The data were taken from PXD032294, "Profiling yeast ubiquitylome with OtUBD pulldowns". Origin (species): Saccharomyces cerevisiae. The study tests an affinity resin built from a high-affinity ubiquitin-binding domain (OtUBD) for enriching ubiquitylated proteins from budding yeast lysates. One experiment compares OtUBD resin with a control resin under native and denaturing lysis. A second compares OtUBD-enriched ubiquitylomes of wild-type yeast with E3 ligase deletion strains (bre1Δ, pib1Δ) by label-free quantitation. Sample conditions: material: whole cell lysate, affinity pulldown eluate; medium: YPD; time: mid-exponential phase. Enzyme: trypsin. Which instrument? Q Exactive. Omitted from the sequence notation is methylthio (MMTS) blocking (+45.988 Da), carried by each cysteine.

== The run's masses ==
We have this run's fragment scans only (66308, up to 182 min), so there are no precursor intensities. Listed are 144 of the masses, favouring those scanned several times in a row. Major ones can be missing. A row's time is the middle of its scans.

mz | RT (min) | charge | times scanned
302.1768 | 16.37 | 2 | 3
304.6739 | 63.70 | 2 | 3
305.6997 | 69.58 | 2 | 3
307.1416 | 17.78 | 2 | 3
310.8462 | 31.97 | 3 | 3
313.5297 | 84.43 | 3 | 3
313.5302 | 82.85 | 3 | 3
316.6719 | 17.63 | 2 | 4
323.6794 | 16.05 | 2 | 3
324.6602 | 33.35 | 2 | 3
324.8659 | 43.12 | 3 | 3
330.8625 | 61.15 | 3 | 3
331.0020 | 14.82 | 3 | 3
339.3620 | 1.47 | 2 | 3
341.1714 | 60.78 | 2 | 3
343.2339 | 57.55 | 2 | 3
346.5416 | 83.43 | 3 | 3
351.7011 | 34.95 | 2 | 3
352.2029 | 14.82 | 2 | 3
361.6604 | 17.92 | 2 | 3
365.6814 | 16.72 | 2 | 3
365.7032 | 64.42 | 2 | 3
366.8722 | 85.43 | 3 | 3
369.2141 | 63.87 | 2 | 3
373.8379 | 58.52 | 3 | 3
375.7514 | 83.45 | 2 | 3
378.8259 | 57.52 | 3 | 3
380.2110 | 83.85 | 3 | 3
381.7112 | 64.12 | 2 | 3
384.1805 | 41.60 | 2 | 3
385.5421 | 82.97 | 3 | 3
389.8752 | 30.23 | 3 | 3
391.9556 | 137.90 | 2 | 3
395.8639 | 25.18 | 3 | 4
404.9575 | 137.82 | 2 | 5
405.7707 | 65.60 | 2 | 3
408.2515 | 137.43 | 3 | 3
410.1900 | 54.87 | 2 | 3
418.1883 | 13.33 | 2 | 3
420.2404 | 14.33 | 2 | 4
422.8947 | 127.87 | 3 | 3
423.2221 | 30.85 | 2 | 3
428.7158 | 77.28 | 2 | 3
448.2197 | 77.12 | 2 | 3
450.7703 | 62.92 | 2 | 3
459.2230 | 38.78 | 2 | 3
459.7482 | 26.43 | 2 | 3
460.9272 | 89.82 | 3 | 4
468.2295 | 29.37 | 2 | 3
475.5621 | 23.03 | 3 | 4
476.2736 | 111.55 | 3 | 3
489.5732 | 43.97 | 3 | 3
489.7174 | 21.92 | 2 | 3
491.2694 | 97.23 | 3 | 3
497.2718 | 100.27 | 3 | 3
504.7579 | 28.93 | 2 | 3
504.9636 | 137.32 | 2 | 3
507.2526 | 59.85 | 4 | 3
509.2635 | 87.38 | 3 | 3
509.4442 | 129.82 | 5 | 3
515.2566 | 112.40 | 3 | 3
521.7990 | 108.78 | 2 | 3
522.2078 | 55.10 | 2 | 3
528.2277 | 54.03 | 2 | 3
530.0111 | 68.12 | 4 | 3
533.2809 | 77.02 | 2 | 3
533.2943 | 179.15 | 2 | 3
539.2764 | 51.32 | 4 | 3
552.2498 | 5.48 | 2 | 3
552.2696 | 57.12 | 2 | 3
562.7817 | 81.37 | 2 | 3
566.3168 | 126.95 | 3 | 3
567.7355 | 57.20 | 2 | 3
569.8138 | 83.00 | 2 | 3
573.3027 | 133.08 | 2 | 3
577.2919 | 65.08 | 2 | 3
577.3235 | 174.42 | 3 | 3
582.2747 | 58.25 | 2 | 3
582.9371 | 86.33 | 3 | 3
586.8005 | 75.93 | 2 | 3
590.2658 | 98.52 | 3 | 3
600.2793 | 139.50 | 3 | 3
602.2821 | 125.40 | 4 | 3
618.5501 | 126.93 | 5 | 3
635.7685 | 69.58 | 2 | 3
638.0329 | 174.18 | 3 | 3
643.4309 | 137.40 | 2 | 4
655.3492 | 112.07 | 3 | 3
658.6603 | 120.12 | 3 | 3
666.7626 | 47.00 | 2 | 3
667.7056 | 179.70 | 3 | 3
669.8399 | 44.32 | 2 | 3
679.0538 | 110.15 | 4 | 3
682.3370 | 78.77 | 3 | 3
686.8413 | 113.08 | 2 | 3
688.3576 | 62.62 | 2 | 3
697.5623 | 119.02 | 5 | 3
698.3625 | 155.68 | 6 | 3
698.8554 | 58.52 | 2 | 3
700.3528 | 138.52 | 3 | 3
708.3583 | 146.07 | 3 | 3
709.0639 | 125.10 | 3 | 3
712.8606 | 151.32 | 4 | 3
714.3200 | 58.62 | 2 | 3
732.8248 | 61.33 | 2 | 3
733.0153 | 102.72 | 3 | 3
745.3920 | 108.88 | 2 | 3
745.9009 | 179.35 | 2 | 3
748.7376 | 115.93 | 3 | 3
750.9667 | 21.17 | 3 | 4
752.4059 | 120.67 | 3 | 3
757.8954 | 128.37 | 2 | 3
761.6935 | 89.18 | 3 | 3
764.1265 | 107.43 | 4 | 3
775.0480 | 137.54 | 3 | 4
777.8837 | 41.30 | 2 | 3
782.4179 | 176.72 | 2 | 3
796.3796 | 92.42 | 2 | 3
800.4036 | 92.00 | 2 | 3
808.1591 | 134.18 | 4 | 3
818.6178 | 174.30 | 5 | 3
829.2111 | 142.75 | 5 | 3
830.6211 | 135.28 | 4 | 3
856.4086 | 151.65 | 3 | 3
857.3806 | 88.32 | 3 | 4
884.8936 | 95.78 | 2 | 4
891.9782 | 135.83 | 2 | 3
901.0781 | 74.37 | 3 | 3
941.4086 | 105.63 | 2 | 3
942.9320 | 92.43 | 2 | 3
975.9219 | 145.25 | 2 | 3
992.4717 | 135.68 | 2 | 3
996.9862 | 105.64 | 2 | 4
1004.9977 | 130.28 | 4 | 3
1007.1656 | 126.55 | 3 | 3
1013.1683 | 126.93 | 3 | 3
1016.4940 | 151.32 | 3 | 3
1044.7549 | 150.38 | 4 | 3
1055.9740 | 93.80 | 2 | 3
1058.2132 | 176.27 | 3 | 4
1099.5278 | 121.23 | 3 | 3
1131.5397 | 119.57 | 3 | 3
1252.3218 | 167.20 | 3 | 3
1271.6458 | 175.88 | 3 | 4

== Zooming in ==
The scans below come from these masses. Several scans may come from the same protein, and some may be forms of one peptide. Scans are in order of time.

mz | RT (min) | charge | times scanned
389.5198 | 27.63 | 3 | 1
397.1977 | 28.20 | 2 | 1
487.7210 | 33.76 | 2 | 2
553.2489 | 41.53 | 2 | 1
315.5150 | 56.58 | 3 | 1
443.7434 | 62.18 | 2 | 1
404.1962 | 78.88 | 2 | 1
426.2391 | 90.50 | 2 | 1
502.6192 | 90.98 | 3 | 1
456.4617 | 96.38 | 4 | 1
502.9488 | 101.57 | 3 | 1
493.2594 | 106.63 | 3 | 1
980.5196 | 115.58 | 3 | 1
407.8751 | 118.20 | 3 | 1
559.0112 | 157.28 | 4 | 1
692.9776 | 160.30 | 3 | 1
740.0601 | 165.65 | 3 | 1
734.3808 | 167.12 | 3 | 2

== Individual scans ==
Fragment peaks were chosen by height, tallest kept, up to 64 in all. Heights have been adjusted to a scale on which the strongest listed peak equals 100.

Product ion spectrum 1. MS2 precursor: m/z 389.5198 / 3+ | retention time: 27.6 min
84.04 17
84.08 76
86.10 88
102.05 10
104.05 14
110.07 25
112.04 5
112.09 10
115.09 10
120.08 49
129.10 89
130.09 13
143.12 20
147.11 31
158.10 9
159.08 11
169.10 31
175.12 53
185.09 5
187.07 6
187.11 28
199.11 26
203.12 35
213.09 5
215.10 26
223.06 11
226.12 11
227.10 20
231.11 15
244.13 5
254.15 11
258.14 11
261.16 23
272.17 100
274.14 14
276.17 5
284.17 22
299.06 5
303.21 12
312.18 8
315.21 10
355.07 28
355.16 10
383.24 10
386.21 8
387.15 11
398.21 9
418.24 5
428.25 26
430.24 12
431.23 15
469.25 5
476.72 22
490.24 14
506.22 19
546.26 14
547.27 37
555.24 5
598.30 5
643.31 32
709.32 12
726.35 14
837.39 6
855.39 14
Likeliest peptide: VDPEQEAHNK (confidence 99%)
What each peak is: 147.11 y1, 261.16 y2, 398.21 y3, 469.25 y4, 598.30 y5, 726.35 y6, 855.39 y7, 476.72 y8^2, 215.10 b2, 129.10 y1-18, 130.09 y1-17, 244.13 y2-17, 709.32 y6-17, 355.16 y6-17^2, 837.39 y7-18, 187.11 a2, 84.04 imm E-18, 84.08 imm K-17, 102.05 imm E, 110.07 imm H

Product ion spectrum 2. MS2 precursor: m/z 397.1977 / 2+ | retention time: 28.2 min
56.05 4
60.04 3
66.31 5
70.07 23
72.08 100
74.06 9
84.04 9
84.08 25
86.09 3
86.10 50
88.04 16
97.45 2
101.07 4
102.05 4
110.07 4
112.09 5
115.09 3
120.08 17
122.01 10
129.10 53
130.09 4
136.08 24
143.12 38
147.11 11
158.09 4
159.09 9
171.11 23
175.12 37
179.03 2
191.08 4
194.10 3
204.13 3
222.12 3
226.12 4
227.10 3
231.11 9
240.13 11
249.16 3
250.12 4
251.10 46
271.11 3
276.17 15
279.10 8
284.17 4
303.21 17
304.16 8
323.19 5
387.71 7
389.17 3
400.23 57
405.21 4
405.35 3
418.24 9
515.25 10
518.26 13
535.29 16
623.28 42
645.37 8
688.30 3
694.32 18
Likeliest peptide: VASMETR (confidence 98%)
What each peak is: 175.12 y1, 276.17 y2, 405.21 y3, 623.28 y5, 694.32 y6, 171.11 b2, 158.09 y1-17, 240.13 b3-18, 143.12 a2, 60.04 imm S, 72.08 imm V, 74.06 imm T, 84.04 imm E-18, 102.05 imm E, 112.09 imm R-17

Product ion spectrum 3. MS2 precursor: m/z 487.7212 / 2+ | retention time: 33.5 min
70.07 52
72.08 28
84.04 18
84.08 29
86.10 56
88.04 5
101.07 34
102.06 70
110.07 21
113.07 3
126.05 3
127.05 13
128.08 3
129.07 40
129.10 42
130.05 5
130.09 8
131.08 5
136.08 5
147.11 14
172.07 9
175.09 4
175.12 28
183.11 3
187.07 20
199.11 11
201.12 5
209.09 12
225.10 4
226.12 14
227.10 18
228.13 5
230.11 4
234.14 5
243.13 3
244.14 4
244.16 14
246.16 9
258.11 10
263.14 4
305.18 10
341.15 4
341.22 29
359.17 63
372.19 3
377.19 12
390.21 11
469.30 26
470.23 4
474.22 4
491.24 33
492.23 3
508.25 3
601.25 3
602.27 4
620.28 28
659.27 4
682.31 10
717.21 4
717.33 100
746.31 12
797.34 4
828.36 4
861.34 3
Likeliest peptide: AGEPENMAR (confidence 99%)
What each peak is: 175.12 y1, 246.16 y2, 377.19 y3, 491.24 y4, 620.28 y5, 717.33 y6, 359.17 y6^2, 129.07 b2, 258.11 b3, 474.22 y4-17, 602.27 y5-18, 828.36 y7-18, 101.07 a2, 230.11 a3, 187.07 int. GE, 199.11 int. EP-28, 209.09 int. EP-18, 227.10 int. EP, 341.15 int. PEN, 70.07 imm P, 84.04 imm E-18, 102.06 imm E

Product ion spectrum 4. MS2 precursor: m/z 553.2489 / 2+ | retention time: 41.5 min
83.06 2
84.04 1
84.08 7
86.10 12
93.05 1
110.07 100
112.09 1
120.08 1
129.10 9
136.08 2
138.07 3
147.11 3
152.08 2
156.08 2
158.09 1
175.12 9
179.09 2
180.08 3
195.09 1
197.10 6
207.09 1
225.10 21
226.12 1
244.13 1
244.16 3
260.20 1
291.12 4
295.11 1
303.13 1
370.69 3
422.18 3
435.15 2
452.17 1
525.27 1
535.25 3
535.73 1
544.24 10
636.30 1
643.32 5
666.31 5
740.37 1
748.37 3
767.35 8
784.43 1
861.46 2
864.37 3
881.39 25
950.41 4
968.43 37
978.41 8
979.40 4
Likeliest peptide: HSNTLTCQR (confidence 99%)
What each peak is: 175.12 y1, 452.17 y3, 666.31 y5, 767.35 y6, 881.39 y7, 968.43 y8, 225.10 b2, 158.09 y1-17, 435.15 y3-17, 864.37 y7-17, 950.41 y8-18, 207.09 b2-18, 422.18 b4-18, 535.25 b5-18, 636.30 b6-18, 197.10 a2, 544.24 parent-18^2, 303.13 int. SNT, 84.04 imm Q-17, 86.10 imm L/I, 110.07 imm H, 112.09 imm R-17

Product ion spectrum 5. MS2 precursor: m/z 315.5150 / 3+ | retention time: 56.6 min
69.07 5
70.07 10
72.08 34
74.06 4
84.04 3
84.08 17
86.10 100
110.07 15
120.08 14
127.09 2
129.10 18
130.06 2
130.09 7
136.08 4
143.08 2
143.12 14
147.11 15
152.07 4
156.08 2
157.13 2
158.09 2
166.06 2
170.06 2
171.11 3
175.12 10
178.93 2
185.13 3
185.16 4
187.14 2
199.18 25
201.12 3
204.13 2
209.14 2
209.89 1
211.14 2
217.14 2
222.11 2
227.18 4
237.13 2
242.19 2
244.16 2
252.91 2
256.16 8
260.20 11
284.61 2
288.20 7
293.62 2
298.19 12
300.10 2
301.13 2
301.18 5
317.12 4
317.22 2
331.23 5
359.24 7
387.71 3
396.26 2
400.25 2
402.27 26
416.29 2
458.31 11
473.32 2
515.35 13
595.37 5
Likeliest peptide: VIDEDLIK (confidence 80%)
What each peak is: 147.11 y1, 74.06 y1^2, 260.20 y2, 187.14 y3^2, 129.10 y1-18, 130.09 y1-17, 242.19 y2-18, 185.16 a2, 72.08 imm V, 84.04 imm E-18, 84.08 imm K-17, 86.10 imm L/I

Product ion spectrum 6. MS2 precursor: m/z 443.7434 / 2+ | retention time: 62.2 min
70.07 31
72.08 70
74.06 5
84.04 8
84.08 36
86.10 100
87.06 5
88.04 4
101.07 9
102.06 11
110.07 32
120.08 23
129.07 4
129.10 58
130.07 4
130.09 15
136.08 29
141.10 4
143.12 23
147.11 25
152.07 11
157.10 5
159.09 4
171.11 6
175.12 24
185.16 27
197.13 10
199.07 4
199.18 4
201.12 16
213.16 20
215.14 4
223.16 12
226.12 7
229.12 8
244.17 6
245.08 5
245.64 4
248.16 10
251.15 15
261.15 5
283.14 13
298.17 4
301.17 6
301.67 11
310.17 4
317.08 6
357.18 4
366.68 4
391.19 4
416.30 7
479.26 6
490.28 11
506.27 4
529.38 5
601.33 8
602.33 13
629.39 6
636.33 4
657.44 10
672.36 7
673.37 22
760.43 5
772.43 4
Likeliest peptide: HLIDFNK (confidence 99%)
What each peak is: 147.11 y1, 261.15 y2, 636.33 y5, 251.15 b2, 479.26 b4, 129.10 y1-18, 130.09 y1-17, 391.19 y3-17, 223.16 a2, 84.08 imm K-17, 86.10 imm L/I, 87.06 imm N, 88.04 imm D, 110.07 imm H, 120.08 imm F

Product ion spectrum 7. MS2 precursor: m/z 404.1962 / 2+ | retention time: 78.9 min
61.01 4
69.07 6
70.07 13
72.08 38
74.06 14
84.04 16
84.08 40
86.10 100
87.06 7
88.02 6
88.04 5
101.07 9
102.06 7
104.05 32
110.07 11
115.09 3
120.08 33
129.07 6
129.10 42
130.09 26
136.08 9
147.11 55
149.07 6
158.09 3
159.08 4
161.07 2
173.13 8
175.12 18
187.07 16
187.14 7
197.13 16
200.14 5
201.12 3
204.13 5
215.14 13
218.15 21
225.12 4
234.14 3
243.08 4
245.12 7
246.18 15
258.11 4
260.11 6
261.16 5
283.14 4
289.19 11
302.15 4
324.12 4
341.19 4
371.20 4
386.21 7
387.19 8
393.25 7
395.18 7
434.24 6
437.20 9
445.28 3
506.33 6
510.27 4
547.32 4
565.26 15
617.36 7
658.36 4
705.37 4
Likeliest peptide: EIGAICR (confidence 90%)
What each peak is: 175.12 y1, 324.12 y2, 437.20 y3, 565.26 y5, 158.09 y1-17, 225.12 b2-18, 102.06 a1, 215.14 a2, 84.04 imm E-18, 86.10 imm L/I

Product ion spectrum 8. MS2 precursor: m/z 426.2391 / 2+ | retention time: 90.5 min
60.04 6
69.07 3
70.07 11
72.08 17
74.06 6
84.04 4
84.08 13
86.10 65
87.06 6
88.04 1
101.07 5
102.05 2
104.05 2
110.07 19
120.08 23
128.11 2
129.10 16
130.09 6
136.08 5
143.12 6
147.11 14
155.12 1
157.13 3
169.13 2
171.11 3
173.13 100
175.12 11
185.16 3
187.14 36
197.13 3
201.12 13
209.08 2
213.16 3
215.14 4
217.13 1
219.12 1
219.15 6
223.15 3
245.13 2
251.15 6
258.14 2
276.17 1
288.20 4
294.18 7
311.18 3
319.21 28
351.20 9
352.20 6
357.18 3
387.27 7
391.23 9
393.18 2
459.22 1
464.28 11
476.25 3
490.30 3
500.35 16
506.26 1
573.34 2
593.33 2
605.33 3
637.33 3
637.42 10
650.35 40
Likeliest peptide: TLM(ox)VPFK (confidence 90%)
What each peak is: 147.11 y1, 294.18 y2, 391.23 y3, 490.30 y4, 637.33 y5, 215.14 b2, 129.10 y1-18, 130.09 y1-17, 276.17 y2-18, 573.34 y5-64, 197.13 b2-18, 74.06 a1, 187.14 a2, 70.07 imm P, 72.08 imm V, 84.08 imm K-17, 86.10 imm L/I, 104.05 imm M, 120.08 imm F
Further peaks fit a co-eluting peptide: SLGELGFK (2+, m/z 425.74): 201.12 b2, 258.14 b3, 351.20 y3, 464.28 y4, 593.33 y5, 650.35 y6

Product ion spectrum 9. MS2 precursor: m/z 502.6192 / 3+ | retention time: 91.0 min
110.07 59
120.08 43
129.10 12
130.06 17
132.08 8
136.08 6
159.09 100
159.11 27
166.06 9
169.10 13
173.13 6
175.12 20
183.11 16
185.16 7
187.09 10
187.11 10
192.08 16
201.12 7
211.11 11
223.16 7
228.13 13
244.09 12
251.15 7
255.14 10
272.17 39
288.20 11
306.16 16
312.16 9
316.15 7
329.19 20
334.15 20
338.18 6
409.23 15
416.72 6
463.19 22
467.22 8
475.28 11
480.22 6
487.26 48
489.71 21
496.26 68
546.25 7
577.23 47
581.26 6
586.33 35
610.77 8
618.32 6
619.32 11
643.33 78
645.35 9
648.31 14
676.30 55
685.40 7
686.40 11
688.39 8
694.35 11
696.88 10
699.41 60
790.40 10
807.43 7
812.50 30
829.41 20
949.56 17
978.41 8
Likeliest peptide: LNETVHILVGTPGR (confidence 98%)
What each peak is: 175.12 y1, 329.19 y3, 487.26 y5, 586.33 y6, 699.41 y7, 812.50 y8, 949.56 y9, 475.28 y9^2, 696.88 y13^2, 228.13 b2, 694.35 b6, 807.43 b7, 312.16 y3-17, 211.11 b2-17, 790.40 b7-17, 338.18 int. TVH, 467.22 int. ETVH, 110.07 imm H

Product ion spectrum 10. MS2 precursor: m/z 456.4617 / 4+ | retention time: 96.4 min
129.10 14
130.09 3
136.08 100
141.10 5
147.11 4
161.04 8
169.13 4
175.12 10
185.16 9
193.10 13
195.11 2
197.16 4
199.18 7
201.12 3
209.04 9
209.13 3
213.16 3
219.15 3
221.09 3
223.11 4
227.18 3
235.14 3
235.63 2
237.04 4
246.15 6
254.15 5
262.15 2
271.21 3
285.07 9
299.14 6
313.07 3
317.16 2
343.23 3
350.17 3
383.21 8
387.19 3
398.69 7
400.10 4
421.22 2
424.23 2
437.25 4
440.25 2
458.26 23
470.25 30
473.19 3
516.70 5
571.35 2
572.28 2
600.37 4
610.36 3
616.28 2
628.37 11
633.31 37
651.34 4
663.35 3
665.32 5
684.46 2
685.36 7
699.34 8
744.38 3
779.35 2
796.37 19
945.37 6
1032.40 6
Likeliest peptide: KITDLGYSCYYSHAR (confidence 99%)
What each peak is: 175.12 y1, 246.15 y2, 383.21 y3, 470.25 y4, 235.63 y4^2, 633.31 y5, 317.16 y5^2, 796.37 y6, 398.69 y6^2, 945.37 y7, 473.19 y7^2, 1032.40 y8, 516.70 y8^2, 343.23 b3, 458.26 b4, 571.35 b5, 628.37 b6, 616.28 y5-17, 779.35 y6-17, 440.25 b4-18, 610.36 b6-18, 600.37 a6, 193.10 int. GY-28, 209.04 int. SC-28, 221.09 int. GY, 237.04 int. SC, 285.07 int. CY-28, 313.07 int. CY, 387.19 int. TDLG, 400.10 int. YSC, 136.08 imm Y

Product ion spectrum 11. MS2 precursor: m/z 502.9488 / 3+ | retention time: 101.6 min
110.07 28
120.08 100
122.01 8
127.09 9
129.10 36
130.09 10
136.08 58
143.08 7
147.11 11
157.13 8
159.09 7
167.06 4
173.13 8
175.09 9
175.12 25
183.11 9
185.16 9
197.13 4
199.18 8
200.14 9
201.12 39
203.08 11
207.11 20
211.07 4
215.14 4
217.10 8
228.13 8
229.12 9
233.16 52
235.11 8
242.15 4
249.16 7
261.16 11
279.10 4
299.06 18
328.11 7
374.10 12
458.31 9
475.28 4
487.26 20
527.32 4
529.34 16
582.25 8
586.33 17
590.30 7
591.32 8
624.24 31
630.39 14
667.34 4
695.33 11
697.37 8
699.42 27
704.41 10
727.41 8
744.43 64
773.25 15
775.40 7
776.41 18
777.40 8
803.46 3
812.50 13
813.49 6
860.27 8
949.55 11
Relative to scan 9, this peptide measures about 0.99 Da heavier. The peaks in common include that scan's y1, y5, y6, y7, y8, y9 and y9^2. Shifted by that mass, divided by the ion's charge: that scan's b2 to 229.12, b6 to 695.33, y13^2 to 697.37.
Likeliest peptide: LN(deam)ETVHILVGTPGR (confidence 95%)
What each peak is: 175.12 y1, 487.26 y5, 586.33 y6, 699.42 y7, 812.50 y8, 949.55 y9, 475.28 y9^2, 697.37 y13^2, 229.12 b2, 695.33 b6, 207.11 y4-17^2, 201.12 a2, 667.34 a6, 110.07 imm H

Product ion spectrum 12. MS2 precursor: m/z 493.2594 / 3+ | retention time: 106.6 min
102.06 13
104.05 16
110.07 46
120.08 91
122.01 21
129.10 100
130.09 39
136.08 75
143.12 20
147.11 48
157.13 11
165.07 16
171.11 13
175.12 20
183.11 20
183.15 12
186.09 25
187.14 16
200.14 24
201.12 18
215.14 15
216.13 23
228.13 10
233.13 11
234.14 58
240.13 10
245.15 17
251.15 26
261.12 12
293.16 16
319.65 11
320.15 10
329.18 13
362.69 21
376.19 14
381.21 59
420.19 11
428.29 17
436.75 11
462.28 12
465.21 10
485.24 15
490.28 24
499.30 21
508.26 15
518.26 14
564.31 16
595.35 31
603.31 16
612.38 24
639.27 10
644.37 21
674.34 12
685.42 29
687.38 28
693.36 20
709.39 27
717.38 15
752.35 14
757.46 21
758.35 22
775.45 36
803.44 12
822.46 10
Likeliest peptide: QKLHCLNTLFSK (confidence 99%)
What each peak is: 147.11 y1, 234.14 y2, 381.21 y3, 595.35 y5, 709.39 y6, 822.46 y7, 129.10 y1-18, 130.09 y1-17, 216.13 y2-18, 240.13 b2-17, 120.08 b2-18^2, 490.28 b4-17, 245.15 b4-18^2, 639.27 b5-17, 319.65 b5-18^2, 320.15 b5-17^2, 752.35 b6-17, 376.19 b6-18^2, 329.18 int. LNT, 110.07 imm H

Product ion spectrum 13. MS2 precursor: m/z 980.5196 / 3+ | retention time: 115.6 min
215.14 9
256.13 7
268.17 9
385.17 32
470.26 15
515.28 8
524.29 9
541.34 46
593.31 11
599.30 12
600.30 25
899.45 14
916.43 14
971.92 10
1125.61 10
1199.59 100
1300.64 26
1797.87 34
Likeliest peptide: ITATTIGVNTGLPATDITPSVSNTASATHK (confidence 60%)
What each peak is: 916.43 y9, 1199.59 y12, 600.30 y12^2, 1300.64 y13, 1797.87 y18, 899.45 y18^2, 215.14 b2, 268.17 b3-18, 470.26 b5-18, 1125.61 b12-17, 385.17 int. PATD, 599.30 int. PATDIT

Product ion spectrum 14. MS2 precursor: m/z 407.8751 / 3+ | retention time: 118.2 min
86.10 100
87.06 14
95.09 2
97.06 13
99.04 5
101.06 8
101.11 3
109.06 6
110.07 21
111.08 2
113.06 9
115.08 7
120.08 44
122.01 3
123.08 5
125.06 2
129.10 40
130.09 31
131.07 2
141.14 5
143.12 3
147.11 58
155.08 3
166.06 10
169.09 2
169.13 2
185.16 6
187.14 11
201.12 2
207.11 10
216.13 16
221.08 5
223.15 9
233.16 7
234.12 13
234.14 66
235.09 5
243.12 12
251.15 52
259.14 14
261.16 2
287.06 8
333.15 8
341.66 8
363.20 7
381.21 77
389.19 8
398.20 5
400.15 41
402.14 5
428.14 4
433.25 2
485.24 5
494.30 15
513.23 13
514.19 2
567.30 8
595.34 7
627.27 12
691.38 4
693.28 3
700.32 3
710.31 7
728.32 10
Against scan 12, the neutral mass is about 256.15 Da lighter. Recurring here: that scan's y1, y2, y3 and y5.
Likeliest peptide: LHCLNTLFSK (confidence 99%)
What each peak is: 147.11 y1, 234.14 y2, 381.21 y3, 494.30 y4, 595.34 y5, 251.15 b2, 400.15 b3, 513.23 b4, 627.27 b5, 728.32 b6, 129.10 y1-18, 130.09 y1-17, 216.13 y2-18, 109.06 y2-17^2, 363.20 y3-18, 691.38 y6-18, 710.31 b6-18, 223.15 a2, 485.24 a4, 233.16 int. LF-28, 261.16 int. LF, 287.06 int. HC, 514.19 int. HCLN, 86.10 imm L/I, 87.06 imm N, 101.11 imm K, 110.07 imm H, 120.08 imm F

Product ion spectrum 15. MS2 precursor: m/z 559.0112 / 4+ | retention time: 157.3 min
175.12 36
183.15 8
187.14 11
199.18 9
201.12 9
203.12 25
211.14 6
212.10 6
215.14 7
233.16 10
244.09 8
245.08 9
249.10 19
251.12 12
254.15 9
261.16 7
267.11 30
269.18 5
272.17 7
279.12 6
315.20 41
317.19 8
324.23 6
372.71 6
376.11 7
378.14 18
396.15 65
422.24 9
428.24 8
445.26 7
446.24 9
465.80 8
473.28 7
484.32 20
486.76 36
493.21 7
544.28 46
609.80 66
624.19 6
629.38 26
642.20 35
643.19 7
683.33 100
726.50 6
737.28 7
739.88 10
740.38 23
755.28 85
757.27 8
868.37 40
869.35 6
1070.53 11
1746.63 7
Likeliest peptide: EHEPCIIFMDEVDAIGGRR (confidence 99%)
What each peak is: 175.12 y1, 445.26 y4, 629.38 y6, 315.20 y6^2, 372.71 y7^2, 422.24 y8^2, 486.76 y9^2, 544.28 y10^2, 609.80 y11^2, 683.33 y12^2, 739.88 y13^2, 267.11 b2, 396.15 b3, 493.21 b4, 642.20 b5, 755.28 b6, 378.14 b6^2, 868.37 b7, 428.24 y4-17, 1070.53 y10-17, 249.10 b2-18, 624.19 b5-18, 737.28 b6-18, 245.08 int. DE, 251.12 int. FM-28, 279.12 int. FM, 376.11 int. MDE

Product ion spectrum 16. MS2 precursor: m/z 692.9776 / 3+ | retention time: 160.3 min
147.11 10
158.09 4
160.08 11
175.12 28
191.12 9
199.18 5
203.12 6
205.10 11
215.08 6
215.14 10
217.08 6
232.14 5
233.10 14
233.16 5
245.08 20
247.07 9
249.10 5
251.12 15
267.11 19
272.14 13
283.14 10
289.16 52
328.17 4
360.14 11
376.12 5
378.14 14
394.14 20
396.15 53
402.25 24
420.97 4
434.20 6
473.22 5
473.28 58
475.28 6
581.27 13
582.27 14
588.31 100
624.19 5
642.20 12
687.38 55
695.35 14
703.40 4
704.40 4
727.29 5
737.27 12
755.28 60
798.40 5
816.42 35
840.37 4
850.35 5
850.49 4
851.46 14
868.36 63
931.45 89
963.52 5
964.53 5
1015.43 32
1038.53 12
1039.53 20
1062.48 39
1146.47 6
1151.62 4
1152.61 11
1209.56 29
Relative to scan 15, the neutral mass is about 156.10 Da lighter. Shared peaks include that scan's b2, b3, b5, b6, b6^2, b7 and y1. Shifted by that mass: that scan's y4 to 289.16 (y3 here), y6 to 473.28 (y5 here).
Likeliest peptide: EHEPCIIFMDEVDAIGGR (confidence 99%)
What each peak is: 175.12 y1, 232.14 y2, 289.16 y3, 402.25 y4, 473.28 y5, 588.31 y6, 687.38 y7, 816.42 y8, 931.45 y9, 1062.48 y10, 1209.56 y11, 267.11 b2, 396.15 b3, 642.20 b5, 755.28 b6, 378.14 b6^2, 868.36 b7, 1015.43 b8, 1146.47 b9, 158.09 y1-17, 272.14 y3-17, 798.40 y8-18, 249.10 b2-18, 624.19 b5-18, 737.27 b6-18, 850.35 b7-18, 727.29 a6, 840.37 a7, 217.08 int. DE-28, 245.08 int. DE, 247.07 int. MD, 360.14 int. PCI, 376.12 int. MDE, 394.14 int. FMD, 473.22 int. PCII

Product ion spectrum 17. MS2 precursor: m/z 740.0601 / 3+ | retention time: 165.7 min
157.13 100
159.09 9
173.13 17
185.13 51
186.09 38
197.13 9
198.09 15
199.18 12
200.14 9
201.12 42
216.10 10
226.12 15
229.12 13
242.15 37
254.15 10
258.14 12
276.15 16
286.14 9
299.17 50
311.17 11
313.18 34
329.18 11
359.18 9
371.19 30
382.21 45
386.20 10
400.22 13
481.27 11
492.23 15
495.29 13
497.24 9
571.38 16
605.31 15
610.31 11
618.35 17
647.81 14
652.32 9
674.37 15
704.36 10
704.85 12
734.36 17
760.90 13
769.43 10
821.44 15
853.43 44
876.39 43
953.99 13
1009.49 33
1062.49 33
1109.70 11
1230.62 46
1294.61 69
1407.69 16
Likeliest peptide: ALQSIGQLIGEVM(ox)KELSEEK (confidence 99%)
What each peak is: 276.15 y2, 492.23 y4, 605.31 y5, 734.36 y6, 1009.49 y8, 1294.61 y11, 647.81 y11^2, 1407.69 y12, 704.36 y12^2, 760.90 y13^2, 853.43 y15^2, 185.13 b2, 313.18 b3, 400.22 b4, 258.14 y2-18, 1230.62 y11-64, 821.44 y15-64^2, 382.21 b4-18, 495.29 b5-18, 157.13 a2, 173.13 int. SI-28, 186.09 int. GQ, 198.09 int. QS-18, 201.12 int. SI, 216.10 int. QS, 229.12 int. EV, 242.15 int. LQ, 286.14 int. GEV, 299.17 int. IGQ, 311.17 int. LQS-18, 329.18 int. LQS

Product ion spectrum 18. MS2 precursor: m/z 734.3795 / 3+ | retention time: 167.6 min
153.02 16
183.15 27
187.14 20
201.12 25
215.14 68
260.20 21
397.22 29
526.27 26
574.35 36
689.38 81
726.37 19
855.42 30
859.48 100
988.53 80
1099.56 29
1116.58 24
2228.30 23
Likeliest peptide: ELSPLWEMVQEGIDLNSIK (confidence 90%)
What each peak is: 260.20 y2, 574.35 y5, 689.38 y6, 859.48 y8, 988.53 y9, 1116.58 y10, 726.37 b6, 855.42 b7, 1099.56 y10-17, 215.14 a2, 201.12 int. LS, 397.22 int. PLW

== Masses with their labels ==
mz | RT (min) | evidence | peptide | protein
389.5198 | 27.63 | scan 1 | VDPEQEAHNK | RPT4
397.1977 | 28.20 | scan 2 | VASMETR | RKM3
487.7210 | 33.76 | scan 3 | AGEPENMAR | MET31
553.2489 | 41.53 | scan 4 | HSNTLTCQR | MET31
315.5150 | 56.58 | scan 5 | VIDEDLIK (uncertain) | RKM3, if the peptide is right
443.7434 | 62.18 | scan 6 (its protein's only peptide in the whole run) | HLIDFNK | SGF73 (rests on one peptide)
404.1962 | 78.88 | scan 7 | EIGAICR | NFS1
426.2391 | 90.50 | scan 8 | TLM(ox)VPFK | YHI9
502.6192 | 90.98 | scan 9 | LNETVHILVGTPGR | DHH1
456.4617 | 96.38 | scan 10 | KITDLGYSCYYSHAR | DHH1
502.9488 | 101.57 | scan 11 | LN(deam)ETVHILVGTPGR | DHH1
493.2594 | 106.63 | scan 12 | QKLHCLNTLFSK | DHH1
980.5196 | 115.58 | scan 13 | ITATTIGVNTGLPATDITPSVSNTASATHK (uncertain) | PBS2, if the peptide is right
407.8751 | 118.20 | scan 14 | LHCLNTLFSK | DHH1
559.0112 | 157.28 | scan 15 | EHEPCIIFMDEVDAIGGRR | RPT4
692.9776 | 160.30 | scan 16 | EHEPCIIFMDEVDAIGGR | RPT4
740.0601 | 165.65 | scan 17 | ALQSIGQLIGEVM(ox)KELSEEK | RPT4
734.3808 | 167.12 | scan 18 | ELSPLWEMVQEGIDLNSIK | NFS1

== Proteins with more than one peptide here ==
- Scans 1, 15, 16 and 17: 4 peptides of 26S proteasome subunit RPT4 (RPT4, P53549). These scans cover residues 46-55, 97-116 and 272-290 of its 437 residues.
- Scans 3 and 4: 2 peptides of Transcriptional regulator MET31 (MET31, Q03081). These scans cover residues 61-69 and 141-149 of its 177 residues.
- Scans 7 and 18: 2 peptides of Cysteine desulfurase, mitochondrial (NFS1, P25374). These scans cover residues 258-264 and 475-493 of its 497 residues.
- Scans 9, 10, 11, 12 and 14: 4 peptides of ATP-dependent RNA helicase DHH1 (DHH1, P39517). These scans cover residues 161-174, 269-280 and 302-316 of its 506 residues.